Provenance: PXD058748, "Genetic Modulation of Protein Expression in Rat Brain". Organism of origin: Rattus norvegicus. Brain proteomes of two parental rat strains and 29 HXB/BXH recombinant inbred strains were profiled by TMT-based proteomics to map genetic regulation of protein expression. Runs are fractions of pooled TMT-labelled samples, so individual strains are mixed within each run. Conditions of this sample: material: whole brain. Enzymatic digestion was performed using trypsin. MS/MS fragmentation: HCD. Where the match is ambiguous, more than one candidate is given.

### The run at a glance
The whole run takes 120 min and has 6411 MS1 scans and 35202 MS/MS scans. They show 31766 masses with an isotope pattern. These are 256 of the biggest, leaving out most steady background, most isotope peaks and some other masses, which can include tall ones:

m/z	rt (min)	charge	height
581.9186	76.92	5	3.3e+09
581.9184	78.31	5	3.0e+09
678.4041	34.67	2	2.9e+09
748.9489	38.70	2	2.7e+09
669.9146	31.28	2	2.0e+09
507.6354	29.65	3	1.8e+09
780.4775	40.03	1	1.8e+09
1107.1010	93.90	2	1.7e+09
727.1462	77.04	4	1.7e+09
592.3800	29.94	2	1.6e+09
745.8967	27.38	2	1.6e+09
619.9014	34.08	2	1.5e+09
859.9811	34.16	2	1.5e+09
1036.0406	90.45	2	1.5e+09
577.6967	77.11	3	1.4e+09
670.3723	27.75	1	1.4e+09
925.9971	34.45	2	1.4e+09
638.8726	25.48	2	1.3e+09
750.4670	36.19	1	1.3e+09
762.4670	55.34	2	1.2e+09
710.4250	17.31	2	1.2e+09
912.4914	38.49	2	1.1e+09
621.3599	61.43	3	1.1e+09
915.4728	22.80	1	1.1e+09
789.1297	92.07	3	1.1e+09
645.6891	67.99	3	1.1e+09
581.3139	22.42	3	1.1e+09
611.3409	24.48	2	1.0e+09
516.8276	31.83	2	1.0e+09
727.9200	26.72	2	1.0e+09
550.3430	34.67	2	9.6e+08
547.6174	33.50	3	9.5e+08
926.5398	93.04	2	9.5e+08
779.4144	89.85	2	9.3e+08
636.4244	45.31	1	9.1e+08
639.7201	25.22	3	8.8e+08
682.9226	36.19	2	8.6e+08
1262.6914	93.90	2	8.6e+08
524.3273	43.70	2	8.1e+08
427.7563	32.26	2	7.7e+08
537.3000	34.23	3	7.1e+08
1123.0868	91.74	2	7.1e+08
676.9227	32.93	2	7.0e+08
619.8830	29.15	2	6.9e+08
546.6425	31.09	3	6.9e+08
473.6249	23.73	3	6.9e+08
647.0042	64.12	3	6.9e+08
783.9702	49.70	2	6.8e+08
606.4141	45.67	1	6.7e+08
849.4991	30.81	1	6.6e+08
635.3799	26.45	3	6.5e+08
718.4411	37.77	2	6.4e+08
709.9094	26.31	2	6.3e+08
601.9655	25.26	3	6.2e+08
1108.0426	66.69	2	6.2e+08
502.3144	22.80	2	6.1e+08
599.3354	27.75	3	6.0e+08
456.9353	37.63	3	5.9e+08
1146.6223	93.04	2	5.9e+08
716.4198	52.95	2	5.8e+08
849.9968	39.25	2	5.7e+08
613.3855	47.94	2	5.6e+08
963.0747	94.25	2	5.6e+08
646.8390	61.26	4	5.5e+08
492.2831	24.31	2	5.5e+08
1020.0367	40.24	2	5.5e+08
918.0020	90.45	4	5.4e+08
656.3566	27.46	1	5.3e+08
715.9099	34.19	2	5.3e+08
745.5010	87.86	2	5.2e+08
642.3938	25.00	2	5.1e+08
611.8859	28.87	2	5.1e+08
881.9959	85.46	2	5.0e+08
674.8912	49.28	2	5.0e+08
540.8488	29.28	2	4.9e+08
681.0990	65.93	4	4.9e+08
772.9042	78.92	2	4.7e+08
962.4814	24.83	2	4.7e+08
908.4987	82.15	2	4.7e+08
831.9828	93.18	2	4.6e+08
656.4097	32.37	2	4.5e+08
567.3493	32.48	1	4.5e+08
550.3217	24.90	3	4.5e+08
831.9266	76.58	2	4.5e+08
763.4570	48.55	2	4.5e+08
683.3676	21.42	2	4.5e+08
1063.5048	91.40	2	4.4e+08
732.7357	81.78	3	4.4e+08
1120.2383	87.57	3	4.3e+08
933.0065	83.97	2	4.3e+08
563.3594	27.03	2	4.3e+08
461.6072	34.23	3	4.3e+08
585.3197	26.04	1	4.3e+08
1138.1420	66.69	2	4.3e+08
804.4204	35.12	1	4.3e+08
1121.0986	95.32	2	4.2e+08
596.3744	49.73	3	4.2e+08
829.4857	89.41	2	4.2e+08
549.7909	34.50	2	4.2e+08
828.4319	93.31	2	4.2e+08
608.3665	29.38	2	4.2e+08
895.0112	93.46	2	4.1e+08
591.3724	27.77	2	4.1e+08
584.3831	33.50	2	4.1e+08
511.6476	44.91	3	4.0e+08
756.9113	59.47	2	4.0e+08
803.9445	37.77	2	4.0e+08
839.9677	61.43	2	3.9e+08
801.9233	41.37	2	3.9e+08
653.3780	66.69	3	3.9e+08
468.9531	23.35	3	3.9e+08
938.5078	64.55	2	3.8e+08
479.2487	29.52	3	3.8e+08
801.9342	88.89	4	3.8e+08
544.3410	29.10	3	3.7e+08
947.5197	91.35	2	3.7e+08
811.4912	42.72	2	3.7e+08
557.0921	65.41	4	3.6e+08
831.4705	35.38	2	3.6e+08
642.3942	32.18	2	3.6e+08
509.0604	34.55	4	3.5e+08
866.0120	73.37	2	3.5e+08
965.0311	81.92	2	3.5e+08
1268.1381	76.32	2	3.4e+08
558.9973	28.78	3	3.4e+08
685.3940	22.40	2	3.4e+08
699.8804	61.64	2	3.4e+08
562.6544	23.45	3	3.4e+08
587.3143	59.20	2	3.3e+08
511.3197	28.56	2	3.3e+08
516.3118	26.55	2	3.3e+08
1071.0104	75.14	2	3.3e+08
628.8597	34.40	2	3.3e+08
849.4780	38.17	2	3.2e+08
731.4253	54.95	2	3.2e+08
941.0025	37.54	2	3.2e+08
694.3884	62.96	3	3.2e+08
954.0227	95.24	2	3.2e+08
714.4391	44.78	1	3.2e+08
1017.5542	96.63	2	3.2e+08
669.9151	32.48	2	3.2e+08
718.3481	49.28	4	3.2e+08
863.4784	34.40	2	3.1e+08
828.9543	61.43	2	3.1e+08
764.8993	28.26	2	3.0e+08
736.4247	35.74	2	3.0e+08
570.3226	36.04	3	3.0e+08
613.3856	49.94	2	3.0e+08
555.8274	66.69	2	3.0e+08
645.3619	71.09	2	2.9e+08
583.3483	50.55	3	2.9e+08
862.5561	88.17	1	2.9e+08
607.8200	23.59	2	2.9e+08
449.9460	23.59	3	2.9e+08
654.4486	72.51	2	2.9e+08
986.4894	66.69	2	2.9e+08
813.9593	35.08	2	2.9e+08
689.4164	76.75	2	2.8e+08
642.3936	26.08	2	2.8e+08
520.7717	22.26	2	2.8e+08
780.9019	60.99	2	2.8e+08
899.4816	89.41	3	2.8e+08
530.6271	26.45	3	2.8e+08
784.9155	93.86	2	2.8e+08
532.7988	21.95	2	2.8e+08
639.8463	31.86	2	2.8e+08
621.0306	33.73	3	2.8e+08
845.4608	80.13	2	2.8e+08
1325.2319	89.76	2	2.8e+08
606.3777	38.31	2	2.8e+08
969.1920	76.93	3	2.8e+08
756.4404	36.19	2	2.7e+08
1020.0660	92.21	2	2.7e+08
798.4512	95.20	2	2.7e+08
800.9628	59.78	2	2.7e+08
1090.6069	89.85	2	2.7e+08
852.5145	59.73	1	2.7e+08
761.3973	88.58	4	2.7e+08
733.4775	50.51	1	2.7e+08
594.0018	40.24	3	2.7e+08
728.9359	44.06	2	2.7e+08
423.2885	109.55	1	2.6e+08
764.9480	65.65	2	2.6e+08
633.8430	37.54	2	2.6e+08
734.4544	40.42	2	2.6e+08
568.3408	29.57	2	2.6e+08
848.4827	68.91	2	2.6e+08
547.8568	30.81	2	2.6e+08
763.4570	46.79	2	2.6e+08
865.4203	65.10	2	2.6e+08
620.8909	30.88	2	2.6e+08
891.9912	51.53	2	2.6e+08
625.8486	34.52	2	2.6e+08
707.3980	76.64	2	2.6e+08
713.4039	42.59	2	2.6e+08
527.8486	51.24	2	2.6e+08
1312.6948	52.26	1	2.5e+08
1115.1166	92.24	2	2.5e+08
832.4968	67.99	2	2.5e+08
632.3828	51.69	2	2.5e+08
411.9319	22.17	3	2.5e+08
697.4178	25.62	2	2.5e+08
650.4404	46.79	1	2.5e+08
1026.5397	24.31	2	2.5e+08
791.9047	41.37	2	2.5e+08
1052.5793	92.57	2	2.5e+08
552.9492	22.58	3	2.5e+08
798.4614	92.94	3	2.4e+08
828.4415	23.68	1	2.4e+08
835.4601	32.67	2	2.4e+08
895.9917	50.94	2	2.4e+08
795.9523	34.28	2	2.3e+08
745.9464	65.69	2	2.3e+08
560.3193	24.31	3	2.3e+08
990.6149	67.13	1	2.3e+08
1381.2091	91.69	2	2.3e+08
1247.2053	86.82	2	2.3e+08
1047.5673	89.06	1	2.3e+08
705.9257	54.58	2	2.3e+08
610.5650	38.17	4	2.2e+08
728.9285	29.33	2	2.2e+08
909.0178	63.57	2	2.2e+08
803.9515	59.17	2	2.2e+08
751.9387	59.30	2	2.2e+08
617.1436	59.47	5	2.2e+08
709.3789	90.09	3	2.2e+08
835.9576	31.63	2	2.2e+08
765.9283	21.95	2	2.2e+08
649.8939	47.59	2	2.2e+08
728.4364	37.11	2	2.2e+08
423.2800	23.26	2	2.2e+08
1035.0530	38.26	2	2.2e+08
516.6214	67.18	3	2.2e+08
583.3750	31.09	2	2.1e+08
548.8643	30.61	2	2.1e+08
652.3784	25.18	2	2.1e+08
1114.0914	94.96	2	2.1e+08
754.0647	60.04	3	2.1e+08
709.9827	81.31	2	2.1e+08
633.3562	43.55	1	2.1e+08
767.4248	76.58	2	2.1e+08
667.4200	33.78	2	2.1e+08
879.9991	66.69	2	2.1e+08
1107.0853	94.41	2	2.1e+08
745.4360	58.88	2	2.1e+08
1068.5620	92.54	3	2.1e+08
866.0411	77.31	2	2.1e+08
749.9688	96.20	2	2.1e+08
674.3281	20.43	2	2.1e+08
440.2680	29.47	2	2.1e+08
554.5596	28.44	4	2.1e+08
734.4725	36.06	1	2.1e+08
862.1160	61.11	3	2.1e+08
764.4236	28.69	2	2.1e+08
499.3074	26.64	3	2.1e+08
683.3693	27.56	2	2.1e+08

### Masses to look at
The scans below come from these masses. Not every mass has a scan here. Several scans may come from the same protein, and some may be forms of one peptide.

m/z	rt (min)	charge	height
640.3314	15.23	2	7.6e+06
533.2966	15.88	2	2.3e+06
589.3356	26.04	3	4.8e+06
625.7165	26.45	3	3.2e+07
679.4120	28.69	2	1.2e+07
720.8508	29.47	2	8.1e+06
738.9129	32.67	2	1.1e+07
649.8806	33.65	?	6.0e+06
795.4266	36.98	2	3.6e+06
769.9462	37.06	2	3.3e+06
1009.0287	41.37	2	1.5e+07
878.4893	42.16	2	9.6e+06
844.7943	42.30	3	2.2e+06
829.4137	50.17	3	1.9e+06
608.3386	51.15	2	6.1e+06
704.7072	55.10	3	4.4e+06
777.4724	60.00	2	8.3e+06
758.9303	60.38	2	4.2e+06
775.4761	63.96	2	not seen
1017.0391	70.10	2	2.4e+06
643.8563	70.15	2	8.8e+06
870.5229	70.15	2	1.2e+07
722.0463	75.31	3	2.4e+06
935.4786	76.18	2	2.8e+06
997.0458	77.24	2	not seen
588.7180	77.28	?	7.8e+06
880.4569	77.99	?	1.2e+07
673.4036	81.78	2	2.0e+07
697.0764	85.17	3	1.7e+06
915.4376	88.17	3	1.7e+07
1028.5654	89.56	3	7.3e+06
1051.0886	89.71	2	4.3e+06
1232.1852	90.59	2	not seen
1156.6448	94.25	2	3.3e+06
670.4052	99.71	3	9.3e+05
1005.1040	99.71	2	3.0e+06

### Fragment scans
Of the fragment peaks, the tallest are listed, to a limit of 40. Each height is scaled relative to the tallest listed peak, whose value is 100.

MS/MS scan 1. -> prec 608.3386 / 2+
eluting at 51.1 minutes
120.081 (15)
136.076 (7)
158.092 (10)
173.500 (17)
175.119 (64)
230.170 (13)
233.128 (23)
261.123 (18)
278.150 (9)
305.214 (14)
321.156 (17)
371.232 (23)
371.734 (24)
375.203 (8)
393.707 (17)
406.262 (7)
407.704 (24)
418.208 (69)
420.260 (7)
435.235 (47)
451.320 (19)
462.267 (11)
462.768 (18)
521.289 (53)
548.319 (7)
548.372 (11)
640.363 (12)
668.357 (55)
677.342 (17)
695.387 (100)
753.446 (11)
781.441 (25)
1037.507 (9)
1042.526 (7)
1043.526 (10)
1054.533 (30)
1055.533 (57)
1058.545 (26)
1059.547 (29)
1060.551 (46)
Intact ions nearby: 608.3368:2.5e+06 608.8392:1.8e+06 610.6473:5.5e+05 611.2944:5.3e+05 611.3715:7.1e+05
Interpretation: [TMTpro]-TDFIPYR
Confidence: 99%
Assignments:
- imm F, 120.08
- imm Y, 136.08
- y1-NH3, 158.09
- y1, 175.12
- int PY-CO, 233.13
- int PY, 261.12
- intact tag, 305.21
- y2-NH3, 321.16
- b1, 406.26
- y3-NH3, 418.21
- y3, 435.24
- b2, 521.29
- y4, 548.32
- a3, 640.36
- b3, 668.36
- y5, 695.39
- a4, 753.45
- b4, 781.44

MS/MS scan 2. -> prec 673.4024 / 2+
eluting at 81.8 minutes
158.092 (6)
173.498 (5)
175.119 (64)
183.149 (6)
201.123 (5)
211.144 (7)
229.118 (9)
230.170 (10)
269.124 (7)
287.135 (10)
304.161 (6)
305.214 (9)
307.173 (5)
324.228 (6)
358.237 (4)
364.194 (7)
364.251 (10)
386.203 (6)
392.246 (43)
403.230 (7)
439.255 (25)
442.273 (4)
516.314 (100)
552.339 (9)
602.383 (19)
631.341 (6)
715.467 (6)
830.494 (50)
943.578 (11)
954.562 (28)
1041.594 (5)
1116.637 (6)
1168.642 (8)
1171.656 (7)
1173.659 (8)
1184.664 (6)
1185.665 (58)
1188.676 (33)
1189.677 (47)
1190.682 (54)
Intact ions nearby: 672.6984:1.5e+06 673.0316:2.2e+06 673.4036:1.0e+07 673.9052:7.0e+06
Interpretation: [TMTpro]-SPLLDIVER
Confidence: 99%
Assignments:
- y1-NH3, 158.09
- y1, 175.12
- int PL-CO, 183.15
- int LD-CO, 201.12
- int PL, 211.14
- int LD, 229.12
- y2-NH3, 287.14
- y2, 304.16
- intact tag, 305.21
- y5-H2O^2, 307.17
- int PLL, 324.23
- a1, 364.25
- y3-NH3, 386.20
- b1, 392.25
- y3, 403.23
- int PLLD, 439.26
- y4, 516.31
- int PLLDI, 552.34
- b3, 602.38
- y5, 631.34
- b4, 715.47
- b5, 830.49
- b6, 943.58
- y8, 954.56

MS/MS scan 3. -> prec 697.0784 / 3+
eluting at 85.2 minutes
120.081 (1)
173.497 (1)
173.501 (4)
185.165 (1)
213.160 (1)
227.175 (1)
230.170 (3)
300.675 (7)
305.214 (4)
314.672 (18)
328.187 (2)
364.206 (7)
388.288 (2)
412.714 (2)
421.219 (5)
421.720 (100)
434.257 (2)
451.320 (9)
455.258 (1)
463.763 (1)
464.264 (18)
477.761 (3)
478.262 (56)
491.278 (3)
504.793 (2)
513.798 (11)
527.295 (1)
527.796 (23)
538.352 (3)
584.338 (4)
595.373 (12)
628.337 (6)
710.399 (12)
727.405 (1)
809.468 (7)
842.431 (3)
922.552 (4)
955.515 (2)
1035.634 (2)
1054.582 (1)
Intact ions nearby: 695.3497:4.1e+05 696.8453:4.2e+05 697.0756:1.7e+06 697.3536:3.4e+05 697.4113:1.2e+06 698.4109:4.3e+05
Interpretation: [TMTpro]-EGHVDLVLLVDGSK[TMTpro]
Confidence: 99%
Assignments:
- int LV-CO, 185.17
- int LV, 213.16
- int LL, 227.18
- intact tag, 305.21
- b3^2, 314.67
- int VDL, 328.19
- b4^2, 364.21
- b5-H2O^2, 412.71
- b5^2, 421.72
- b1, 434.26
- y1, 451.32
- b6^2, 478.26
- b2, 491.28
- b7^2, 527.80
- y2, 538.35
- b8^2, 584.34
- y3, 595.37
- b3, 628.34
- y4, 710.40
- b4, 727.41
- y5, 809.47
- b5, 842.43
- y6, 922.55
- b6, 955.52
- y7, 1035.63
- b7, 1054.58

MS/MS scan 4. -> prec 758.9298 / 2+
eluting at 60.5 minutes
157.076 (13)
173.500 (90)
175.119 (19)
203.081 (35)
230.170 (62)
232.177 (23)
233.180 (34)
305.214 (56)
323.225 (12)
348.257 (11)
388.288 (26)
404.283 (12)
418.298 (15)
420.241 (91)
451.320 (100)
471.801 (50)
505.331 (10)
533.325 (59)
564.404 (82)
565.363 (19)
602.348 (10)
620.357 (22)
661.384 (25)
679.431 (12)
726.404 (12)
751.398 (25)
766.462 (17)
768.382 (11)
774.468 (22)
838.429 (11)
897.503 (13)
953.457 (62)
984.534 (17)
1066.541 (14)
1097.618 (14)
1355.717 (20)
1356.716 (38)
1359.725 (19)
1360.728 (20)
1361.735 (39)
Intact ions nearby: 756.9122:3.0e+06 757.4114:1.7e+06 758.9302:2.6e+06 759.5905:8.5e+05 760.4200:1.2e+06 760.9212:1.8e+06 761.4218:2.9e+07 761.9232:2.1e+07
Interpretation: [TMTpro]-DISMSDLK[TMTpro]
Confidence: 99%
Assignments:
- intact tag, 305.21
- b1, 420.24
- y1, 451.32
- a2, 505.33
- b2, 533.33
- y2, 564.40
- b3-H2O, 602.35
- b3, 620.36
- y3, 679.43
- b4, 751.40
- y4, 766.46
- b5, 838.43
- y5, 897.50
- b6, 953.46
- y6, 984.53
- b7, 1066.54
- y7, 1097.62

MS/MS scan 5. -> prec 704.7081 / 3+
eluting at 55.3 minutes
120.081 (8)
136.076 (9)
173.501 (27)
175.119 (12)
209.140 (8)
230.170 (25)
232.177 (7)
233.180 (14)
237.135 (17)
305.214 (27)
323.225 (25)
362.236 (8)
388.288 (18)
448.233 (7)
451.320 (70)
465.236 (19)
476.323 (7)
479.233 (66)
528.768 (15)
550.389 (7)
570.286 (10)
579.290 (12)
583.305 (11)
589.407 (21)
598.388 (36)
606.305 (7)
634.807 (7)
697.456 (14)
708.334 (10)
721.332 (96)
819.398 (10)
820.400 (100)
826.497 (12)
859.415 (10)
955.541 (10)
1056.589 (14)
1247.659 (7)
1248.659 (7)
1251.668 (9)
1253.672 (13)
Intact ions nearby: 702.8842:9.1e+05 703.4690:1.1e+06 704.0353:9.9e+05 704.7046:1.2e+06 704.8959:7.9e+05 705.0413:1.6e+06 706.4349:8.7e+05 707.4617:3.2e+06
Interpretation: [TMTpro]-GEDDVHVTEEVFK[TMTpro]
Confidence: 99%
Assignments:
- imm F, 120.08
- int VH-CO, 209.14
- int VH, 237.14
- intact tag, 305.21
- b1, 362.24
- y1, 451.32
- b6^2, 479.23
- b7^2, 528.77
- b8-H2O^2, 570.29
- b8^2, 579.29
- y2, 598.39
- b3, 606.31
- b9-H2O^2, 634.81
- y3, 697.46
- b10^2, 708.33
- b4, 721.33
- b5, 820.40
- y4, 826.50
- y5, 955.54
- y6, 1056.59

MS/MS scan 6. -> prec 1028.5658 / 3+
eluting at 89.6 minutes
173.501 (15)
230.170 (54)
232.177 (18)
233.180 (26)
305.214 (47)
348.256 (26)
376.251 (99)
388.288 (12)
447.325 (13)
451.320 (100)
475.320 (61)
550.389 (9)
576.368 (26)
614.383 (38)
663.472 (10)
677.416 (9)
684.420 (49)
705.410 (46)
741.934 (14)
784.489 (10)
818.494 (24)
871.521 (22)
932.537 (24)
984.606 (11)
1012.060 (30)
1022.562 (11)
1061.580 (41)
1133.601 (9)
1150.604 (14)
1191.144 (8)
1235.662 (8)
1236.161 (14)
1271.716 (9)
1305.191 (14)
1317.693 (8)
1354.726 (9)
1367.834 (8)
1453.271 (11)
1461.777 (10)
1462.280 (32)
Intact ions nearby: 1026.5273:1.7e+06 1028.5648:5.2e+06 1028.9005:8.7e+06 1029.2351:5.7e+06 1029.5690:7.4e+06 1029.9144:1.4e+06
Interpretation: [TMTpro]-AVTELNEPLSNEDRNLLSVAYK[TMTpro]
Confidence: 99%
Assignments:
- intact tag, 305.21
- a1, 348.26
- b1, 376.25
- a2, 447.33
- y1, 451.32
- b2, 475.32
- b3, 576.37
- y2, 614.38
- a4, 677.42
- y9^2, 684.42
- b4, 705.41
- y10^2, 741.93
- y4, 784.49
- b5, 818.49
- y5, 871.52
- b6, 932.54
- y6, 984.61
- y15^2, 1012.06
- precursor-H2O^3, 1022.56
- b7, 1061.58
- y17^2, 1133.60
- b18^2, 1150.60
- b19-H2O^2, 1191.14
- b20^2, 1235.66
- b20^2 iso1, 1236.16
- b9, 1271.72
- y20^2, 1305.19
- y21^2, 1354.73
- y9, 1367.83

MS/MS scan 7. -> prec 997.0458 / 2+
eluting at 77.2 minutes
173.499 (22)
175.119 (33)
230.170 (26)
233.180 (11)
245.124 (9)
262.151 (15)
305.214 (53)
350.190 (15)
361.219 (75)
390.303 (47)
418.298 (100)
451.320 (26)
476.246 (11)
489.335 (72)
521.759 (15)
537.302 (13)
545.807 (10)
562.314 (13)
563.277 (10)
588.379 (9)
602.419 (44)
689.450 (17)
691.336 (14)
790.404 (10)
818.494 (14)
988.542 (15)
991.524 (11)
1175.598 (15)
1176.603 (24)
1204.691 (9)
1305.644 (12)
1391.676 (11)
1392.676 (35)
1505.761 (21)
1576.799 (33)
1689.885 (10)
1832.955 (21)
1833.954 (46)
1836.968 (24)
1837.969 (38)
Interpretation: [TMTpro]-LALSEANSLVQSDVSR
Confidence: 99%
Assignments:
- y1, 175.12
- y2-NH3, 245.12
- y2, 262.15
- intact tag, 305.21
- y3, 361.22
- a1, 390.30
- b1, 418.30
- y4, 476.25
- b2, 489.34
- y5, 563.28
- b3, 602.42
- b4, 689.45
- y6, 691.34
- y7, 790.40
- b5, 818.49
- precursor-NH3^2, 988.54
- y11, 1175.60
- y13, 1391.68

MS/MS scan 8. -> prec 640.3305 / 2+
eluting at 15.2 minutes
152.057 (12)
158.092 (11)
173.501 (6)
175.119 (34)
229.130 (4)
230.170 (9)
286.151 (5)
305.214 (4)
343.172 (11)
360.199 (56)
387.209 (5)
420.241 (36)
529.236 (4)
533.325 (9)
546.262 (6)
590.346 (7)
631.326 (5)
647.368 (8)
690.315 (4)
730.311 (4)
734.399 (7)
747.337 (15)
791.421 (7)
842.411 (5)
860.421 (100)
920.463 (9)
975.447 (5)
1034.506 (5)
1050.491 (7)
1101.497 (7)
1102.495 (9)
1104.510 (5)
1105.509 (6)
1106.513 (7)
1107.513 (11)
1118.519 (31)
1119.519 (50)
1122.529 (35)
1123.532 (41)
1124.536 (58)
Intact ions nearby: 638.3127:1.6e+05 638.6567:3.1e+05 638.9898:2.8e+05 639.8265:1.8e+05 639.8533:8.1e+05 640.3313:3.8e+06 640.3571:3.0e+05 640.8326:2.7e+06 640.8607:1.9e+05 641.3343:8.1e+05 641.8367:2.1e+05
Interpretation: [TMTpro]-DLGGSGEGGAR
Confidence: 99%
Assignments:
- y1-NH3, 158.09
- y1, 175.12
- y2-NH3, 229.13
- y3-NH3, 286.15
- intact tag, 305.21
- y4-NH3, 343.17
- y4, 360.20
- b1, 420.24
- y6-NH3, 529.24
- b2, 533.33
- y6, 546.26
- b3, 590.35
- precursor-H2O^2, 631.33
- b4, 647.37
- y8, 690.32
- y9-NH3, 730.31
- b5, 734.40
- y9, 747.34
- b6, 791.42
- y10-H2O, 842.41
- y10, 860.42
- b7, 920.46
- b9, 1034.51

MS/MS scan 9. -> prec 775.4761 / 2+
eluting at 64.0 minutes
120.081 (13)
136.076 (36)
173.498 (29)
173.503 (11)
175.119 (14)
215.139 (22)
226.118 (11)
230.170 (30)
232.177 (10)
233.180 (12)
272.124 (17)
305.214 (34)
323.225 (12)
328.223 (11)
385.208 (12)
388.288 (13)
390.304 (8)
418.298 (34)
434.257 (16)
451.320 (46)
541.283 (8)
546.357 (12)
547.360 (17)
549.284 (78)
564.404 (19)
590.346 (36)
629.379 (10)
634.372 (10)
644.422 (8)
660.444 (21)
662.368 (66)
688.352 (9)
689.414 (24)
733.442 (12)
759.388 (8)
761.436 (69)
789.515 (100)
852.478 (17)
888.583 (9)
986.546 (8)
Interpretation: [TMTpro]-EDIVPQLK[TMTpro]
Confidence: 99%
Assignments:
- int PQ, 226.12
- intact tag, 305.21
- b1, 434.26
- y1, 451.32
- b2, 549.28
- y2, 564.40
- a3, 634.37
- b3, 662.37
- a4, 733.44
- b4, 761.44
- y4, 789.52
- y5, 888.58
- b6, 986.55

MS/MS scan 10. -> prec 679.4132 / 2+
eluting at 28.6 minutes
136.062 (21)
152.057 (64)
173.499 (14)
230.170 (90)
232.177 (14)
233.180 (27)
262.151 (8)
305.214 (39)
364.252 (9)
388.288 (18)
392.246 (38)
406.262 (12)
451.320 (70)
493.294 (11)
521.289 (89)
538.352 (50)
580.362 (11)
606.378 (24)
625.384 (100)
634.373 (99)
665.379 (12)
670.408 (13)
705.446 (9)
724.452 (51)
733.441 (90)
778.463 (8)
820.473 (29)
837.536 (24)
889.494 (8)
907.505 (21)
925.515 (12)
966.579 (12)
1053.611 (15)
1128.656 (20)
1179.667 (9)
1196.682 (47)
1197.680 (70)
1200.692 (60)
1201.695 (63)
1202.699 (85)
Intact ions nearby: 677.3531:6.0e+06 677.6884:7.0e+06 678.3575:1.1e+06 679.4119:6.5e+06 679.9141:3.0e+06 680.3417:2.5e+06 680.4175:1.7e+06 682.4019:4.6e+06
Interpretation: [TMTpro]-SEIVSSK[TMTpro]
Confidence: 99%
Assignments:
- intact tag, 305.21
- a1, 364.25
- b1, 392.25
- y1, 451.32
- a2, 493.29
- b2, 521.29
- y2, 538.35
- a3, 606.38
- y3, 625.38
- b3, 634.37
- precursor-H2O^2, 670.41
- a4, 705.45
- y4, 724.45
- b4, 733.44
- b5, 820.47
- y5, 837.54
- b6-H2O, 889.49
- b6, 907.51
- y6, 966.58

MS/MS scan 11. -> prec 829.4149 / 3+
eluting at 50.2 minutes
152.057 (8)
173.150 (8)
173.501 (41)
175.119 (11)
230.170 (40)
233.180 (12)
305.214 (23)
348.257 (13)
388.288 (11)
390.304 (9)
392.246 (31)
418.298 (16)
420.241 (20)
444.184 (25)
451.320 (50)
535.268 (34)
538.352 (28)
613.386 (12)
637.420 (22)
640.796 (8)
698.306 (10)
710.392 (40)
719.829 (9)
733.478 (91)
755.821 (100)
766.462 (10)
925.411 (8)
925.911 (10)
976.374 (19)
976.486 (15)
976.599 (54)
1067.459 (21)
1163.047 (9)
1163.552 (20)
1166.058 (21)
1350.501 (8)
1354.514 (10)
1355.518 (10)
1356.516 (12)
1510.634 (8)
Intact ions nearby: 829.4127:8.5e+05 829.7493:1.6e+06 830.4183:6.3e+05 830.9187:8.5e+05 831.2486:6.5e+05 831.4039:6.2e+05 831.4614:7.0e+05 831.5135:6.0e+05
Interpretation: [TMTpro]-DDWSGSDGRDDPIEVSK[TMTpro]
Confidence: 99%
Assignments:
- intact tag, 305.21
- a1, 392.25
- b1, 420.24
- int DGRD, 444.18
- y1, 451.32
- b2, 535.27
- y2, 538.35
- y3, 637.42
- b9^2, 640.80
- b10^2, 698.31
- y10^2, 710.39
- b11^2, 755.82
- y4, 766.46
- b14^2, 925.41
- b14^2 iso1, 925.91
- y15^2, 976.49
- y6, 976.60
- b7, 1067.46
- b11, 1510.63

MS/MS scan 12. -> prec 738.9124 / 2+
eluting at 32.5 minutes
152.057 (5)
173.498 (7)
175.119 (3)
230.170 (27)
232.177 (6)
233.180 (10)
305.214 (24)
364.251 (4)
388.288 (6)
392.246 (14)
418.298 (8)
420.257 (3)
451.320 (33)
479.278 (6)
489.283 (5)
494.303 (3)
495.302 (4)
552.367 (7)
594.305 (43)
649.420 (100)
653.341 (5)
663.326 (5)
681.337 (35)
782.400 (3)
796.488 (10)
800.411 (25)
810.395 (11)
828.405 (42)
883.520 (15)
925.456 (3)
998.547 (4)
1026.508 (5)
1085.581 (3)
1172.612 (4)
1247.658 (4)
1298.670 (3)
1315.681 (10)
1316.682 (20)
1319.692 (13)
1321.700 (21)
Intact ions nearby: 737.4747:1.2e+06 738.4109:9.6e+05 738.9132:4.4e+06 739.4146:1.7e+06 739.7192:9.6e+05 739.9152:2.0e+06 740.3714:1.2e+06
Interpretation: [TMTpro]-SSDSFPTK[TMTpro]
Confidence: 99%
Assignments:
- intact tag, 305.21
- a1, 364.25
- b1, 392.25
- y1, 451.32
- b2, 479.28
- y2, 552.37
- b3, 594.31
- y3, 649.42
- a4, 653.34
- b4-H2O, 663.33
- b4, 681.34
- y4, 796.49
- a5, 800.41
- b5-H2O, 810.40
- b5, 828.41
- y5, 883.52
- b6, 925.46
- y6, 998.55
- b7, 1026.51
- y7, 1085.58

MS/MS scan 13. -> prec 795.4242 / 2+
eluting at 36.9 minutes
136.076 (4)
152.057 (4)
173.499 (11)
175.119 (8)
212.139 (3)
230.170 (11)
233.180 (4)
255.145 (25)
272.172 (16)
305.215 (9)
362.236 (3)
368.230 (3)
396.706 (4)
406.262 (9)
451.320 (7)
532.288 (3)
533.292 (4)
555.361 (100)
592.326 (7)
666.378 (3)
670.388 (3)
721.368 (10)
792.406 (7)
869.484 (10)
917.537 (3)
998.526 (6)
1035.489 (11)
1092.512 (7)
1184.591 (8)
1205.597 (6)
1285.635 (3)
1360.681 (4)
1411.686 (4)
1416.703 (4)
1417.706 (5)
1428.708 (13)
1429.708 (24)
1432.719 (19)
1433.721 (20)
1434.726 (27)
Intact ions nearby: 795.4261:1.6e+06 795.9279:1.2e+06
Interpretation: [TMTpro]-TGEEAQDGLLPR
Confidence: 99%
Assignments:
- y1, 175.12
- y2-NH3, 255.15
- y2, 272.17
- intact tag, 305.22
- y3-NH3, 368.23
- b1, 406.26
- y5, 555.36
- b3, 592.33
- y6, 670.39
- b4, 721.37
- b5, 792.41
- y8, 869.48
- y9, 998.53
- b7, 1035.49
- b8, 1092.51
- y11, 1184.59
- b9, 1205.60

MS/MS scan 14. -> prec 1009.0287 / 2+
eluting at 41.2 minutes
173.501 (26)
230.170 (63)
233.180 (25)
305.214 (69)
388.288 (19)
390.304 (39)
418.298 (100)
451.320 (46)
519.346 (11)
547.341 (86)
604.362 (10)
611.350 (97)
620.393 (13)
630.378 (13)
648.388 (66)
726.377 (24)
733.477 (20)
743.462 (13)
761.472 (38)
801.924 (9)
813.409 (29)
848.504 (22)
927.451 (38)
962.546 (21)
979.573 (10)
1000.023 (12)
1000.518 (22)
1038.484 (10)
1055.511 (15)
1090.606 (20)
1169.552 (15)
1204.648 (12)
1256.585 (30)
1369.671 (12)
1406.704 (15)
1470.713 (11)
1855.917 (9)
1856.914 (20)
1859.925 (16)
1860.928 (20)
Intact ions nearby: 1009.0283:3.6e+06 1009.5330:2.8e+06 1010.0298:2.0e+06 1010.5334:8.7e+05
Interpretation: [TMTpro]-LETLSNQNSDC[Carbamidomethyl]K[TMTpro]
Confidence: 99%
Assignments:
- intact tag, 305.21
- a1, 390.30
- b1, 418.30
- y1, 451.32
- a2, 519.35
- b2, 547.34
- y2, 611.35
- a3, 620.39
- b3-H2O, 630.38
- b3, 648.39
- y3, 726.38
- a4, 733.48
- b4-H2O, 743.46
- b4, 761.47
- y4, 813.41
- b5, 848.50
- y5, 927.45
- b6, 962.55
- precursor-H2O^2, 1000.02
- precursor-NH3^2, 1000.52
- y6-NH3, 1038.48
- y6, 1055.51
- b7, 1090.61
- y7, 1169.55
- b8, 1204.65
- y8, 1256.59
- y9, 1369.67
- b10, 1406.70
- y10, 1470.71

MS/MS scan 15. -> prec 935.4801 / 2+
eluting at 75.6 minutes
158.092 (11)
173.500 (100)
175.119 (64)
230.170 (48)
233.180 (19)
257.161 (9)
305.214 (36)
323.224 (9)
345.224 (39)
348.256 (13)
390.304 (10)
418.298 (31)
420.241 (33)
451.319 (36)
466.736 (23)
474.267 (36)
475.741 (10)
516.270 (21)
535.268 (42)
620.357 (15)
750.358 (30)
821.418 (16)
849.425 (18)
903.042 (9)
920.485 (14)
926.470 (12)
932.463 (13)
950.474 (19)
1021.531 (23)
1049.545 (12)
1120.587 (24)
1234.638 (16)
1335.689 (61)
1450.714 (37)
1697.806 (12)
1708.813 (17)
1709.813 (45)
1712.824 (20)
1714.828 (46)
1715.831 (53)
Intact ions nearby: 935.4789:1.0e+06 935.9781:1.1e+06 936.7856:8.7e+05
Interpretation: [TMTpro]-DDTNVTVAFEEAVR
Confidence: 99%
Assignments:
- y1-NH3, 158.09
- y1, 175.12
- y2-NH3, 257.16
- intact tag, 305.21
- y3, 345.22
- b1, 420.24
- y4, 474.27
- b2, 535.27
- b4, 750.36
- y7, 821.42
- b5, 849.43
- y8, 920.49
- precursor-H2O^2, 926.47
- b6-H2O, 932.46
- b6, 950.47
- y9, 1021.53
- b7, 1049.55
- b8, 1120.59
- y11, 1234.64
- y12, 1335.69
- y13, 1450.71

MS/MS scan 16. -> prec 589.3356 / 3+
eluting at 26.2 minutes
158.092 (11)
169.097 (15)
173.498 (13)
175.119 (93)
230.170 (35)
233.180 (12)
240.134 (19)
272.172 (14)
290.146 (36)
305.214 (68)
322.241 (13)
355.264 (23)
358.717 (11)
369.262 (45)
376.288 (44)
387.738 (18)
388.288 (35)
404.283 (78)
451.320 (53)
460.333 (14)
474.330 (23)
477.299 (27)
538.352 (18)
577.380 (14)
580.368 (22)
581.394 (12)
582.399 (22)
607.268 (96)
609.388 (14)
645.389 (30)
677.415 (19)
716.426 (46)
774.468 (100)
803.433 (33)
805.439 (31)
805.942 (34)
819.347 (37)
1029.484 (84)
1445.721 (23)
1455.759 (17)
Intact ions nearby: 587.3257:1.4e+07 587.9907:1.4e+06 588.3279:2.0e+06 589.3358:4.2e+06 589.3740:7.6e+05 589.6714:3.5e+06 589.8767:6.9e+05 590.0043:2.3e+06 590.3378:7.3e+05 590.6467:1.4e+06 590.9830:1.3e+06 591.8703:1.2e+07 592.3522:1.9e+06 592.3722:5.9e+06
Interpretation: [TMTpro]-K[TMTpro]PLPDTSEDR
Confidence: 99%
Assignments:
- y1-NH3, 158.09
- y1, 175.12
- y2, 290.15
- intact tag, 305.21
- b1^2, 369.26
- b3^2, 474.33
- b5^2, 580.37
- y5, 607.27
- y7, 819.35
- y9, 1029.48

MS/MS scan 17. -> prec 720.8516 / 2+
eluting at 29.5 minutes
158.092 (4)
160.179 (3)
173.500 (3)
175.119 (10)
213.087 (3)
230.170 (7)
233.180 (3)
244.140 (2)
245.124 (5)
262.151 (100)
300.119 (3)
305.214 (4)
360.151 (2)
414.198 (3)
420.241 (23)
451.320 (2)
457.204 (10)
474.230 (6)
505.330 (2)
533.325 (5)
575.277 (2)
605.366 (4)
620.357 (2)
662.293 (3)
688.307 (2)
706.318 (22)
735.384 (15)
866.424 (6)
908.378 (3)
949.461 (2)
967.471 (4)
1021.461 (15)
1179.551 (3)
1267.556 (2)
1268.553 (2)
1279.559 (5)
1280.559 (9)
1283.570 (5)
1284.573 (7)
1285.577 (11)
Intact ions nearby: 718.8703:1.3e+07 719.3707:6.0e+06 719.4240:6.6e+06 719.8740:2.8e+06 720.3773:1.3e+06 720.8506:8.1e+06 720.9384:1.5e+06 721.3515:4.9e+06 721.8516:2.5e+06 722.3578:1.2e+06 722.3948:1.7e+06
Interpretation: [TMTpro]-DISDMTPDSR
Confidence: 99%
Assignments:
- y1-NH3, 158.09
- y1, 175.12
- int PD, 213.09
- y2-H2O, 244.14
- y2-NH3, 245.12
- y2, 262.15
- int PDS, 300.12
- intact tag, 305.21
- y3-NH3, 360.15
- b1, 420.24
- y4-NH3, 457.20
- y4, 474.23
- a2, 505.33
- b2, 533.33
- y5, 575.28
- b3, 620.36
- y6-H2O, 688.31
- y6, 706.32
- b4, 735.38
- b5, 866.42
- y8, 908.38
- b6-H2O, 949.46
- b6, 967.47
- y9, 1021.46
- b8, 1179.55

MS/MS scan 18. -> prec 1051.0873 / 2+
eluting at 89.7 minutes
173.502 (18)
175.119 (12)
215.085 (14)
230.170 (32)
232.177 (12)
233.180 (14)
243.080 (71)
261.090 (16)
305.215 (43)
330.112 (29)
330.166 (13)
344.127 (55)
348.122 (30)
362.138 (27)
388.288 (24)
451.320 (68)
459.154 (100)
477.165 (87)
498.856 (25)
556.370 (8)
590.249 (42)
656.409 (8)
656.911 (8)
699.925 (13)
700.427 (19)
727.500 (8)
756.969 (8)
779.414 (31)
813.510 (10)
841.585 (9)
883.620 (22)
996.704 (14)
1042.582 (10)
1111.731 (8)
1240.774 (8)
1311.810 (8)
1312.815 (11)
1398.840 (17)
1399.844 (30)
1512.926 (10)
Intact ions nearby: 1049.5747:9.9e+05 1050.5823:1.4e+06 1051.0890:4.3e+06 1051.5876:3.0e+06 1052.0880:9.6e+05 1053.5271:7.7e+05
Interpretation: [Acetyl]-SMTDLLSAEDIK[TMTpro]K[TMTpro]
Confidence: 99%
Assignments:
- b2-H2O, 243.08
- b2, 261.09
- intact tag, 305.22
- int MTD-H2O, 330.11
- int TDL, 330.17
- b3-H2O, 344.13
- int MTD, 348.12
- b3, 362.14
- y1, 451.32
- b4-H2O, 459.15
- b4, 477.17
- b5, 590.25
- y6^2, 656.41
- y6^2 iso1, 656.91
- y7^2, 699.93
- y7^2 iso1, 700.43
- y2, 883.62
- y3, 996.70
- precursor-NH3^2, 1042.58
- y4, 1111.73
- y5, 1240.77
- y6, 1311.81
- y6 iso1, 1312.82
- y7, 1398.84

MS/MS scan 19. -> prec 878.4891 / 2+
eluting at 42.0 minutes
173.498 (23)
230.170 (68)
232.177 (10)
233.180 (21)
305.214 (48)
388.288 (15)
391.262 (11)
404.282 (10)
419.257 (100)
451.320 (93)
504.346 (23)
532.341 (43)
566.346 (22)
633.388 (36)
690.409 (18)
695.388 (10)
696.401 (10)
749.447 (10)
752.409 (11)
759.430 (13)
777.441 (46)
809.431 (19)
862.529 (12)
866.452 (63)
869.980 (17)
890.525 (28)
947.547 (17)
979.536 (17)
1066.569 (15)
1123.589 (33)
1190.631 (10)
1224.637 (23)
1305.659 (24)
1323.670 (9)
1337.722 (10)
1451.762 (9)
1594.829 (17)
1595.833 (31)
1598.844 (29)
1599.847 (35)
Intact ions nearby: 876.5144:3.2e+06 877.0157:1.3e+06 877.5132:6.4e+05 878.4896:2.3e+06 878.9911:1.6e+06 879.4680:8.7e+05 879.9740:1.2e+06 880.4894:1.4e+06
Interpretation: [TMTpro]-NLTGSLGGGEDK[TMTpro]
Confidence: 99%
Assignments:
- intact tag, 305.21
- a1, 391.26
- b1, 419.26
- y1, 451.32
- a2, 504.35
- b2, 532.34
- y2, 566.35
- b3, 633.39
- b4, 690.41
- y3, 695.39
- a5, 749.45
- y4, 752.41
- b5-H2O, 759.43
- b5, 777.44
- y5, 809.43
- a6, 862.53
- y6, 866.45
- precursor-NH3^2, 869.98
- b6, 890.53
- b7, 947.55
- y7, 979.54
- y8, 1066.57
- y9, 1123.59
- b10, 1190.63
- y10, 1224.64
- b11, 1305.66
- y11, 1337.72

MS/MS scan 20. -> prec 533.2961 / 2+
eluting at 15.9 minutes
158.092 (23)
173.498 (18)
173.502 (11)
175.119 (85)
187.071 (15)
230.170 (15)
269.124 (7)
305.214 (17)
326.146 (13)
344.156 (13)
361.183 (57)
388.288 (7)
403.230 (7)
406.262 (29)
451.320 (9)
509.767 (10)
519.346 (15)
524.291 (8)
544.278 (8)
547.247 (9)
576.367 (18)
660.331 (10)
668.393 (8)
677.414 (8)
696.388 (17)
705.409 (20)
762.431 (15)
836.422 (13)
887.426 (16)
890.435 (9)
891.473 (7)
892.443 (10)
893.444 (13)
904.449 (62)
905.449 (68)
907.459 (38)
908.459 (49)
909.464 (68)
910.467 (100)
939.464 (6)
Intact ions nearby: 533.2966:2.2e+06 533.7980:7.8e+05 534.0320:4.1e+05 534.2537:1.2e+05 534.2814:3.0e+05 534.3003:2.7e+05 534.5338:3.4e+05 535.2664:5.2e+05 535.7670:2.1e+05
Interpretation: [TMTpro]-TLGEDAR
Confidence: 45%
Not ruled out: none of these, probability 55%
Assignments:
- y1-NH3, 158.09
- y1, 175.12
- intact tag, 305.21
- y3-NH3, 344.16
- y3, 361.18
- b1, 406.26
- b2, 519.35
- precursor-H2O^2, 524.29
- y5, 547.25
- b3, 576.37
- y6, 660.33
- a4, 677.41
- b4, 705.41
- b6, 891.47

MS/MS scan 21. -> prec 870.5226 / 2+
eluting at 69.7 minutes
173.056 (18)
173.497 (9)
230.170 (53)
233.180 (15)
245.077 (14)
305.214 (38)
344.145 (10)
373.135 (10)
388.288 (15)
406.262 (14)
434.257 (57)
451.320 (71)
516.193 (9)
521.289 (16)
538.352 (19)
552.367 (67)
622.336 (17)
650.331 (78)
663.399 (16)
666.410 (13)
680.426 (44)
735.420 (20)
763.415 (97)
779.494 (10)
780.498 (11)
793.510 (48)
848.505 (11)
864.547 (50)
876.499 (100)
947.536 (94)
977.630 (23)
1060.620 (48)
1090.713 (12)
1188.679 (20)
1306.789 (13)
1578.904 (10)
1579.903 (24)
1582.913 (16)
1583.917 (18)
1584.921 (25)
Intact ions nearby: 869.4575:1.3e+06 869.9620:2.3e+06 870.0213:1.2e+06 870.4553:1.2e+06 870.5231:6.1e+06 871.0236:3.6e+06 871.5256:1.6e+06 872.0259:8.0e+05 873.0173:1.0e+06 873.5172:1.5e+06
Interpretation: [TMTpro]-ESELLALQTK[TMTpro]
Confidence: 99%
Assignments:
- intact tag, 305.21
- a1, 406.26
- b1, 434.26
- y1, 451.32
- b2, 521.29
- y2, 552.37
- a3, 622.34
- b3, 650.33
- y3-NH3, 663.40
- y3, 680.43
- a4, 735.42
- b4, 763.42
- y4, 793.51
- a5, 848.51
- y5, 864.55
- b5, 876.50
- b6, 947.54
- y6, 977.63
- b7, 1060.62
- y7, 1090.71
- b8, 1188.68
- y9, 1306.79

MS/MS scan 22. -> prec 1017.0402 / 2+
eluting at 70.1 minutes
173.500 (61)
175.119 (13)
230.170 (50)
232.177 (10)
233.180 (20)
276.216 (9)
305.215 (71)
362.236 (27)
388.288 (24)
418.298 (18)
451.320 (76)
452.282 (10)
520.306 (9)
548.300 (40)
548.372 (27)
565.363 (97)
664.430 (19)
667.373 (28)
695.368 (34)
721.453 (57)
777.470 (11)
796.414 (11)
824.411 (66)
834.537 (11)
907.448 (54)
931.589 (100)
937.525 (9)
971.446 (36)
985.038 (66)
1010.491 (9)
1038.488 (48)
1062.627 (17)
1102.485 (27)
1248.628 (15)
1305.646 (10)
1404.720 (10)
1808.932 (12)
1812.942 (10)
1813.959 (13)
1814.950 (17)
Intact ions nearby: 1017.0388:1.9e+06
Interpretation: [TMTpro]-GGEFEM[Oxidation]MPLGVNK[TMTpro]
Confidence: 99%
Assignments:
- intact tag, 305.22
- b1, 362.24
- y1, 451.32
- a3, 520.31
- b3, 548.30
- y2, 565.36
- y3, 664.43
- a4, 667.37
- b4, 695.37
- y4, 721.45
- a5, 796.41
- b5, 824.41
- y5, 834.54
- b6-CH4SO, 907.45
- y6, 931.59
- b6, 971.45
- precursor-CH4SO^2, 985.04
- b7-CH4SO, 1038.49
- y7, 1062.63
- b7, 1102.49
- b9-CH4SO, 1248.63
- b10-CH4SO, 1305.65
- b11-CH4SO, 1404.72

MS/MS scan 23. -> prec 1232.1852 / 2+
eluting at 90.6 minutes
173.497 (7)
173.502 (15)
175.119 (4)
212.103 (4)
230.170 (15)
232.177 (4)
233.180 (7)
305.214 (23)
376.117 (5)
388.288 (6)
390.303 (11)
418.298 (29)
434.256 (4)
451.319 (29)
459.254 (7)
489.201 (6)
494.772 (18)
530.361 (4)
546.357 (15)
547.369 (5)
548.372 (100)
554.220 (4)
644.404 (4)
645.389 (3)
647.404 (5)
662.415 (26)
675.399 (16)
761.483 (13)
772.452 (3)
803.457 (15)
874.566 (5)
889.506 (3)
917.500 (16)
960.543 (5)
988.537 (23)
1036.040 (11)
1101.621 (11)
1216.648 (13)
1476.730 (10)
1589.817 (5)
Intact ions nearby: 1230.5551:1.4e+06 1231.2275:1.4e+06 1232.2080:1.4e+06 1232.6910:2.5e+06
Interpretation: [TMTpro]-LQEQNAIDMEIIVNPK[TMTpro]
Confidence: 99%
Assignments:
- int NP, 212.10
- intact tag, 305.21
- int DME, 376.12
- a1, 390.30
- b1, 418.30
- y1, 451.32
- int IDME, 489.20
- y2-H2O, 530.36
- b2, 546.36
- y2, 548.37
- y3-H2O, 644.40
- y3-NH3, 645.39
- a3, 647.40
- y3, 662.42
- b3, 675.40
- y4, 761.48
- b4, 803.46
- y5, 874.57
- a5, 889.51
- b5, 917.50
- a6, 960.54
- b6, 988.54
- b7, 1101.62
- b8, 1216.65
- b10, 1476.73
- b11, 1589.82

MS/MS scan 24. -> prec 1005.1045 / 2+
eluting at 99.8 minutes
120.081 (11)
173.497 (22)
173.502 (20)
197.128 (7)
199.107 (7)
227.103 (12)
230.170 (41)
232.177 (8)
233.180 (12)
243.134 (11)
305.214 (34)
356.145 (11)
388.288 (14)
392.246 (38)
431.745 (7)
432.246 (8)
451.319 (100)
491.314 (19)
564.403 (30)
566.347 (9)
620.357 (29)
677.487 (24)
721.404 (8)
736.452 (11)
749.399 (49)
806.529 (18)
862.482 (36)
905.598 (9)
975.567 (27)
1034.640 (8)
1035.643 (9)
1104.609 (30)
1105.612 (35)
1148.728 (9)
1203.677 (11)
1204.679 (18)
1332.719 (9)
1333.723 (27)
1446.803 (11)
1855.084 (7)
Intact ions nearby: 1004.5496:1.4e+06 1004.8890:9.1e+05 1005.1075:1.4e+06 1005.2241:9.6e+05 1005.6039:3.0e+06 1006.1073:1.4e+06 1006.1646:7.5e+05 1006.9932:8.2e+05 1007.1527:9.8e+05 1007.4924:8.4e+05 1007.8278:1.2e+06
Interpretation: [TMTpro]-SVEELLEVELLK[TMTpro]
Confidence: 99%
Assignments:
- int EL, 243.13
- intact tag, 305.21
- b1, 392.25
- y1, 451.32
- b2, 491.31
- y2, 564.40
- b3, 620.36
- y3, 677.49
- a4, 721.40
- b4, 749.40
- y4, 806.53
- b5, 862.48
- y5, 905.60
- b6, 975.57
- y6, 1034.64
- y6 iso1, 1035.64
- b7, 1104.61
- b7 iso1, 1105.61
- b8, 1203.68
- b9, 1332.72

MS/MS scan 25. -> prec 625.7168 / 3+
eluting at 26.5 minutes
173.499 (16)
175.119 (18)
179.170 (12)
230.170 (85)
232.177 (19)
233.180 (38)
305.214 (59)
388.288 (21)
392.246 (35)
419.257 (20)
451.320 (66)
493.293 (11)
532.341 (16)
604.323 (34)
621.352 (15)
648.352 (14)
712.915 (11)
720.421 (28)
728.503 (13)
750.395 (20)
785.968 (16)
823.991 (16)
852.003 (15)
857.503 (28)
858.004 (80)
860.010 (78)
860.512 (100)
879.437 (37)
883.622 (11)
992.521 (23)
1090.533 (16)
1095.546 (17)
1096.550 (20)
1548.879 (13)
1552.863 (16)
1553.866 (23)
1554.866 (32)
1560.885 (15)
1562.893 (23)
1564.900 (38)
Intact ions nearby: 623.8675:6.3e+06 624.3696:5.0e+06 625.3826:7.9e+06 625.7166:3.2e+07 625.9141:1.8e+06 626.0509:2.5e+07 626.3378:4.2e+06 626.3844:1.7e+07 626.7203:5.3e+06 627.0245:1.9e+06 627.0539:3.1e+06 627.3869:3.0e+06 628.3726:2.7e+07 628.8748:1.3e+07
Interpretation: [TMTpro]-STAGEEIK[TMTpro]K[TMTpro]
Confidence: 99%
Assignments:
- intact tag, 305.21
- b1, 392.25
- y1, 451.32
- b2, 493.29
- b4, 621.35
- b8^2, 712.92
- b5, 750.40
- b6, 879.44
- y2, 883.62
- b7, 992.52

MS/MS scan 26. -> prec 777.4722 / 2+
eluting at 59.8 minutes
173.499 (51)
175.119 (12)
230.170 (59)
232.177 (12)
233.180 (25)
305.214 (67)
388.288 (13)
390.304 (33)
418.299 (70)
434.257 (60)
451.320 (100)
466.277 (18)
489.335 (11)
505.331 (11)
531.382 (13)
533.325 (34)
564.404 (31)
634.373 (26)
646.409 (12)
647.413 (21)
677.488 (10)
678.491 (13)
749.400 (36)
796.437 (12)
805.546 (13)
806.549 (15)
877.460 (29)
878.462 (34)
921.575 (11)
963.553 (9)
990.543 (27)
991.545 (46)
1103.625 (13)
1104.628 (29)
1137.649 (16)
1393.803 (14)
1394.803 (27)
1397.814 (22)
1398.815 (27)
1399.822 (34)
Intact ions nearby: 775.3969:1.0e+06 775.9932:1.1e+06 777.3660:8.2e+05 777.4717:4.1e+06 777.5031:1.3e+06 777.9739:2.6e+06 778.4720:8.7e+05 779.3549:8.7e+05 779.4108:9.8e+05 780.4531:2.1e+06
Interpretation: [TMTpro]-LTDDQLIK[TMTpro]
Confidence: 99%
Assignments:
- intact tag, 305.21
- a1, 390.30
- b1, 418.30
- y1, 451.32
- y2, 564.40
- b3, 634.37
- y3, 677.49
- b4, 749.40
- y4, 805.55
- b5, 877.46
- b6, 990.54
- b7, 1103.63

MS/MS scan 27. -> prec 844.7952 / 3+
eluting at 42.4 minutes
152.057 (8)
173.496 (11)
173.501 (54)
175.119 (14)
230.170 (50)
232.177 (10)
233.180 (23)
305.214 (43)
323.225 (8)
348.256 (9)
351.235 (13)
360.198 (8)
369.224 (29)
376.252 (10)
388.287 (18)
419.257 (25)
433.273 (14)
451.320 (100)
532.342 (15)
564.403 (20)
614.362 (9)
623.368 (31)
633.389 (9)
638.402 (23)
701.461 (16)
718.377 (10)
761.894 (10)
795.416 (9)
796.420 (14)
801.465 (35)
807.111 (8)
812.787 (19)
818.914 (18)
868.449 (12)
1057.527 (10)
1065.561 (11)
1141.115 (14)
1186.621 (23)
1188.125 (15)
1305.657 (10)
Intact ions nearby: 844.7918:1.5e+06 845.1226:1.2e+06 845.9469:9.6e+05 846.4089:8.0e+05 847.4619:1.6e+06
Compared with scan 19, this peptide measures about 776.40 Da heavier. Shared peaks include scan 19's b1, b2, b3, b11 and y1.
Interpretation: [TMTpro]-NLTGSLGGGEDK[TMTpro]GDGDK[TMTpro]
Confidence: 90%
Assignments:
- intact tag, 305.21
- b1, 419.26
- y1, 451.32
- b2, 532.34
- y6^2, 614.36
- y3, 623.37
- b3, 633.39
- y5, 795.42
- b11, 1305.66

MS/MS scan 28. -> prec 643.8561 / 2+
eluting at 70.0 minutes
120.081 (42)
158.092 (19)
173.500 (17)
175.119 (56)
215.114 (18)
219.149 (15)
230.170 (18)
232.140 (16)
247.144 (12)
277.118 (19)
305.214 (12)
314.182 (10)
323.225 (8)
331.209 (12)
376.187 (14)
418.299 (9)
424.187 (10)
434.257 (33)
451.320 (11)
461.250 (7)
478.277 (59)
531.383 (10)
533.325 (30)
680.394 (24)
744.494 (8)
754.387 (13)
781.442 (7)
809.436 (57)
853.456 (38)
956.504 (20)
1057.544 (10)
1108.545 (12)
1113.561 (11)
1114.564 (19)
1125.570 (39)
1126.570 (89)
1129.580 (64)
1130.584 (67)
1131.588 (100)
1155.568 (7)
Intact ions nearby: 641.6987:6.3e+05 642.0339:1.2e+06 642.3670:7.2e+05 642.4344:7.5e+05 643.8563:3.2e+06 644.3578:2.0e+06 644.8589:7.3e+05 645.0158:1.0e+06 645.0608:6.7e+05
Interpretation: [TMTpro]-EVFEFVGR
Confidence: 99%
Assignments:
- imm F, 120.08
- y1-NH3, 158.09
- y1, 175.12
- y2-NH3, 215.11
- int VF-CO, 219.15
- y2, 232.14
- int VF, 247.14
- int FE, 277.12
- intact tag, 305.21
- y3-NH3, 314.18
- y3, 331.21
- int VFE, 376.19
- int FEF, 424.19
- b1, 434.26
- y4-NH3, 461.25
- y4, 478.28
- b2, 533.33
- b3, 680.39
- y6, 754.39
- a4, 781.44
- b4, 809.44
- y7, 853.46
- b5, 956.50

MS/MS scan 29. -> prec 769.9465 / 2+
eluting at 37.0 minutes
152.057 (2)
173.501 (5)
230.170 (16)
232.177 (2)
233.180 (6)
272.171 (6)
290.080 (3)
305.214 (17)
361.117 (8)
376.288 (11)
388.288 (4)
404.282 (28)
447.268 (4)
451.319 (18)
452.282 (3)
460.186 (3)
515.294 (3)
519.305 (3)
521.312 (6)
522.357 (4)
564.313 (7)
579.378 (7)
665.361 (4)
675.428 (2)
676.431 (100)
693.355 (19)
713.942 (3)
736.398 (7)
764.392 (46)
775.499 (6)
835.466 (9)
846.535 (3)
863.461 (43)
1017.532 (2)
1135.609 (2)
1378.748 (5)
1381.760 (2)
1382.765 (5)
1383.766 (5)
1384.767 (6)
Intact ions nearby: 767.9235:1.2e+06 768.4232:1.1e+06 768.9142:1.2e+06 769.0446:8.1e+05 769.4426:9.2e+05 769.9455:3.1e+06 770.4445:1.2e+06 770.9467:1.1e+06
Interpretation: [TMTpro]-VC[Carbamidomethyl]EAVPGAK[TMTpro]
Confidence: 99%
Assignments:
- int C[Carbamidomethyl]E, 290.08
- intact tag, 305.21
- int C[Carbamidomethyl]EA, 361.12
- a1, 376.29
- b1, 404.28
- y1, 451.32
- int C[Carbamidomethyl]EAV, 460.19
- y2, 522.36
- b2, 564.31
- y3, 579.38
- a3, 665.36
- y4, 676.43
- b3, 693.36
- a4, 736.40
- b4, 764.39
- y5, 775.50
- a5, 835.47
- y6, 846.54
- b5, 863.46
- b7, 1017.53
- y8, 1135.61

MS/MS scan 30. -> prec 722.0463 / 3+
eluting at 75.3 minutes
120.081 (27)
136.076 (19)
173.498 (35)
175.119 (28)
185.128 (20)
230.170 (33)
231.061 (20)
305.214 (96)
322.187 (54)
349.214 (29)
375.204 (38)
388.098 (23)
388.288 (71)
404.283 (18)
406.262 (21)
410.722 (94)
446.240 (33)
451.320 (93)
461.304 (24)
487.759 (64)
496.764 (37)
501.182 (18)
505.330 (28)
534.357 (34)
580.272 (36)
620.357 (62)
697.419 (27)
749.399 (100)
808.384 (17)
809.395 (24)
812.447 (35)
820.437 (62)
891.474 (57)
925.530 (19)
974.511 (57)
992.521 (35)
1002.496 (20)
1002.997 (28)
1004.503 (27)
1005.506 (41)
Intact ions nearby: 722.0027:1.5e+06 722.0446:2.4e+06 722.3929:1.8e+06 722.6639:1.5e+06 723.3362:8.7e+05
Interpretation: [TMTpro]-LEARPELQDLDEEFR
Confidence: 75%
Not ruled out: none of these, probability 25%
Assignments:
- imm F, 120.08
- y1, 175.12
- intact tag, 305.21
- y2, 322.19
- y4, 580.27
- y6, 808.38
- y13^2, 809.40

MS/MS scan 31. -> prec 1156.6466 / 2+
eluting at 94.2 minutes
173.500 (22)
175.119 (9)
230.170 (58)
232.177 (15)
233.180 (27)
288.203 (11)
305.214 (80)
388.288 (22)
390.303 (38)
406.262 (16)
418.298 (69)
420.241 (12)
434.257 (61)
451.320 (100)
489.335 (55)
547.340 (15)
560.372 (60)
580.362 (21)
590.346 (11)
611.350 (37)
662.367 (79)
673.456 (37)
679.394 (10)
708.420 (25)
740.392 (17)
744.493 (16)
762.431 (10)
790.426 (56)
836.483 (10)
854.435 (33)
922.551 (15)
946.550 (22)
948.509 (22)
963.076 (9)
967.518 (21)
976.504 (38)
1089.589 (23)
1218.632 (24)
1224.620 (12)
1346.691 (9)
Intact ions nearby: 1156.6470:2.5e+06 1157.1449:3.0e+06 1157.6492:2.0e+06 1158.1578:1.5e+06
Interpretation: [TMTpro]-LAALASDLSEDTLQEK[TMTpro]
Confidence: 99%
Assignments:
- intact tag, 305.21
- a1, 390.30
- b1, 418.30
- y1, 451.32
- b2, 489.34
- b3, 560.37
- y2, 580.36
- b4, 673.46
- y3, 708.42
- b5, 744.49
- y5, 922.55
- b7, 946.55

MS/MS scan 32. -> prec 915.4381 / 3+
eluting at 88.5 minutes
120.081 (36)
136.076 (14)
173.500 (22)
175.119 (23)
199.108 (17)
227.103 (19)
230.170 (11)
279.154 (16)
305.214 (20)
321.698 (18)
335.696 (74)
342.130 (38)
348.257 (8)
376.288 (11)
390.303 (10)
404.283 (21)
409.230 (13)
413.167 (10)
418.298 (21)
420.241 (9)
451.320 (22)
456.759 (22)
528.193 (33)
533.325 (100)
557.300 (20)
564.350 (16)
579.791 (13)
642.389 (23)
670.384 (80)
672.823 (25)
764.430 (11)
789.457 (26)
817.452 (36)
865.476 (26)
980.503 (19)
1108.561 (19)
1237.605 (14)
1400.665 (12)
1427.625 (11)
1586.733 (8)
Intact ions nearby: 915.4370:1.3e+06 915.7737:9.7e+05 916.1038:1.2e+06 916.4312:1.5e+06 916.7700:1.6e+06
Interpretation: [TMTpro]-IDHFPEDADYEQDTAEYLLR
Confidence: 99%
Assignments:
- imm F, 120.08
- imm Y, 136.08
- y1, 175.12
- int PE-CO, 199.11
- int PE, 227.10
- intact tag, 305.21
- b3^2, 335.70
- int PED, 342.13
- a1, 390.30
- b4^2, 409.23
- int PEDA, 413.17
- b1, 418.30
- int PEDAD, 528.19
- b2, 533.33
- y4, 564.35
- b7^2, 579.79
- a3, 642.39
- b3, 670.38
- b9^2, 672.82
- y6, 764.43
- a4, 789.46
- b4, 817.45
- y7, 865.48
- y8, 980.50
- y9, 1108.56
- y10, 1237.61
- y11, 1400.67
- y13, 1586.73

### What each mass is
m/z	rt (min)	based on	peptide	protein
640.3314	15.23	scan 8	[TMTpro]-DLGGSGEGGAR	Nlrx1
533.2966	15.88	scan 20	[TMTpro]-TLGEDAR (only a guess)	non-specific serine/threonine protein kinase (A6JB87), if the peptide is right
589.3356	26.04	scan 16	[TMTpro]-K[TMTpro]PLPDTSEDR	Strn
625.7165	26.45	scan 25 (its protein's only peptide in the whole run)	[TMTpro]-STAGEEIK[TMTpro]K[TMTpro]	Sh3kbp1 (rests on one peptide)
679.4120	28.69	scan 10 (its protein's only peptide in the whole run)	[TMTpro]-SEIVSSK[TMTpro]	Tmem43 (rests on one peptide)
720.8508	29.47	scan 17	[TMTpro]-DISDMTPDSR	Trappc12
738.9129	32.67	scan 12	[TMTpro]-SSDSFPTK[TMTpro]	Relch
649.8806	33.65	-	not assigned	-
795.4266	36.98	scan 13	[TMTpro]-TGEEAQDGLLPR	non-specific serine/threonine protein kinase (A6JB87)
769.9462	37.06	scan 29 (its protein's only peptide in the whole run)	[TMTpro]-VC[Carbamidomethyl]EAVPGAK[TMTpro]	Shc1 (or a close relative) (rests on one peptide)
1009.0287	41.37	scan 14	[TMTpro]-LETLSNQNSDC[Carbamidomethyl]K[TMTpro]	Erc2
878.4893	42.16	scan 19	[TMTpro]-NLTGSLGGGEDK[TMTpro]	Cplx3
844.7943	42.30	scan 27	[TMTpro]-NLTGSLGGGEDK[TMTpro]GDGDK[TMTpro]	Cplx3
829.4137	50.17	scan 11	[TMTpro]-DDWSGSDGRDDPIEVSK[TMTpro]	Nup133
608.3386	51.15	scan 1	[TMTpro]-TDFIPYR	Kif1b (or a close relative)
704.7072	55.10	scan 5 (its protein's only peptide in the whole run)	[TMTpro]-GEDDVHVTEEVFK[TMTpro]	Pald1 (rests on one peptide)
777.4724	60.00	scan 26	[TMTpro]-LTDDQLIK[TMTpro]	Erlec1
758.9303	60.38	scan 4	[TMTpro]-DISMSDLK[TMTpro]	Exoc6
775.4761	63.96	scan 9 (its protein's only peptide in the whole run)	[TMTpro]-EDIVPQLK[TMTpro]	Myof (rests on one peptide)
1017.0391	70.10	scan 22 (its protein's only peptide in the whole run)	[TMTpro]-GGEFEM[Oxidation]MPLGVNK[TMTpro]	Mug1 (rests on one peptide)
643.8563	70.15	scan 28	[TMTpro]-EVFEFVGR	Nlrx1
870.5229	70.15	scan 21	[TMTpro]-ESELLALQTK[TMTpro]	Erc2
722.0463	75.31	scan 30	[TMTpro]-LEARPELQDLDEEFR (uncertain)	Washc5, if the peptide is right
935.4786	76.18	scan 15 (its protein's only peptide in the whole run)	[TMTpro]-DDTNVTVAFEEAVR	Rab9b (rests on one peptide)
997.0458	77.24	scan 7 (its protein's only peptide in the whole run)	[TMTpro]-LALSEANSLVQSDVSR	Timm29 (rests on one peptide)
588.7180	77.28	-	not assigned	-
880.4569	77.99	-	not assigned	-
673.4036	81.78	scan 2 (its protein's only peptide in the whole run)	[TMTpro]-SPLLDIVER	Twf1 (rests on one peptide)
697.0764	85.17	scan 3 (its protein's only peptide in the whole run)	[TMTpro]-EGHVDLVLLVDGSK[TMTpro]	Matrilin-4 (A6JX79) (rests on one peptide)
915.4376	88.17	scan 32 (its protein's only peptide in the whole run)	[TMTpro]-IDHFPEDADYEQDTAEYLLR	Cacng3 (rests on one peptide)
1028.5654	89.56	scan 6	[TMTpro]-AVTELNEPLSNEDRNLLSVAYK[TMTpro]	Ywhah
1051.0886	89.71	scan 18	[Acetyl]-SMTDLLSAEDIK[TMTpro]K[TMTpro]	Pvalb
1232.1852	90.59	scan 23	[TMTpro]-LQEQNAIDMEIIVNPK[TMTpro]	Ugp2
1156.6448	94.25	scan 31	[TMTpro]-LAALASDLSEDTLQEK[TMTpro]	Nup133
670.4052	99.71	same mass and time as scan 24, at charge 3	[TMTpro]-SVEELLEVELLK[TMTpro]	Ktn1
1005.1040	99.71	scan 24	[TMTpro]-SVEELLEVELLK[TMTpro]	Ktn1

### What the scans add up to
- Scans 8 and 28: 2 peptides of NLR family member X1 (Nlrx1, Q5FVQ8). These scans cover residues 519-526 and 883-893 of its 973 residues.
- Scans 11 and 31: 2 peptides of Nuclear pore complex protein Nup133 (Nup133, D3Z8B2). These scans cover residues 974-989 and 1079-1095 of its 1154 residues.
- Scans 14 and 21: 2 peptides of ERC protein 2 (Erc2, Q8K3M6). These scans cover residues 447-468 of its 957 residues.
- Scans 19 and 27: 2 peptides of Complexin 3 (Cplx3, D4ABY0). These scans cover residues 15-31 of its 158 residues.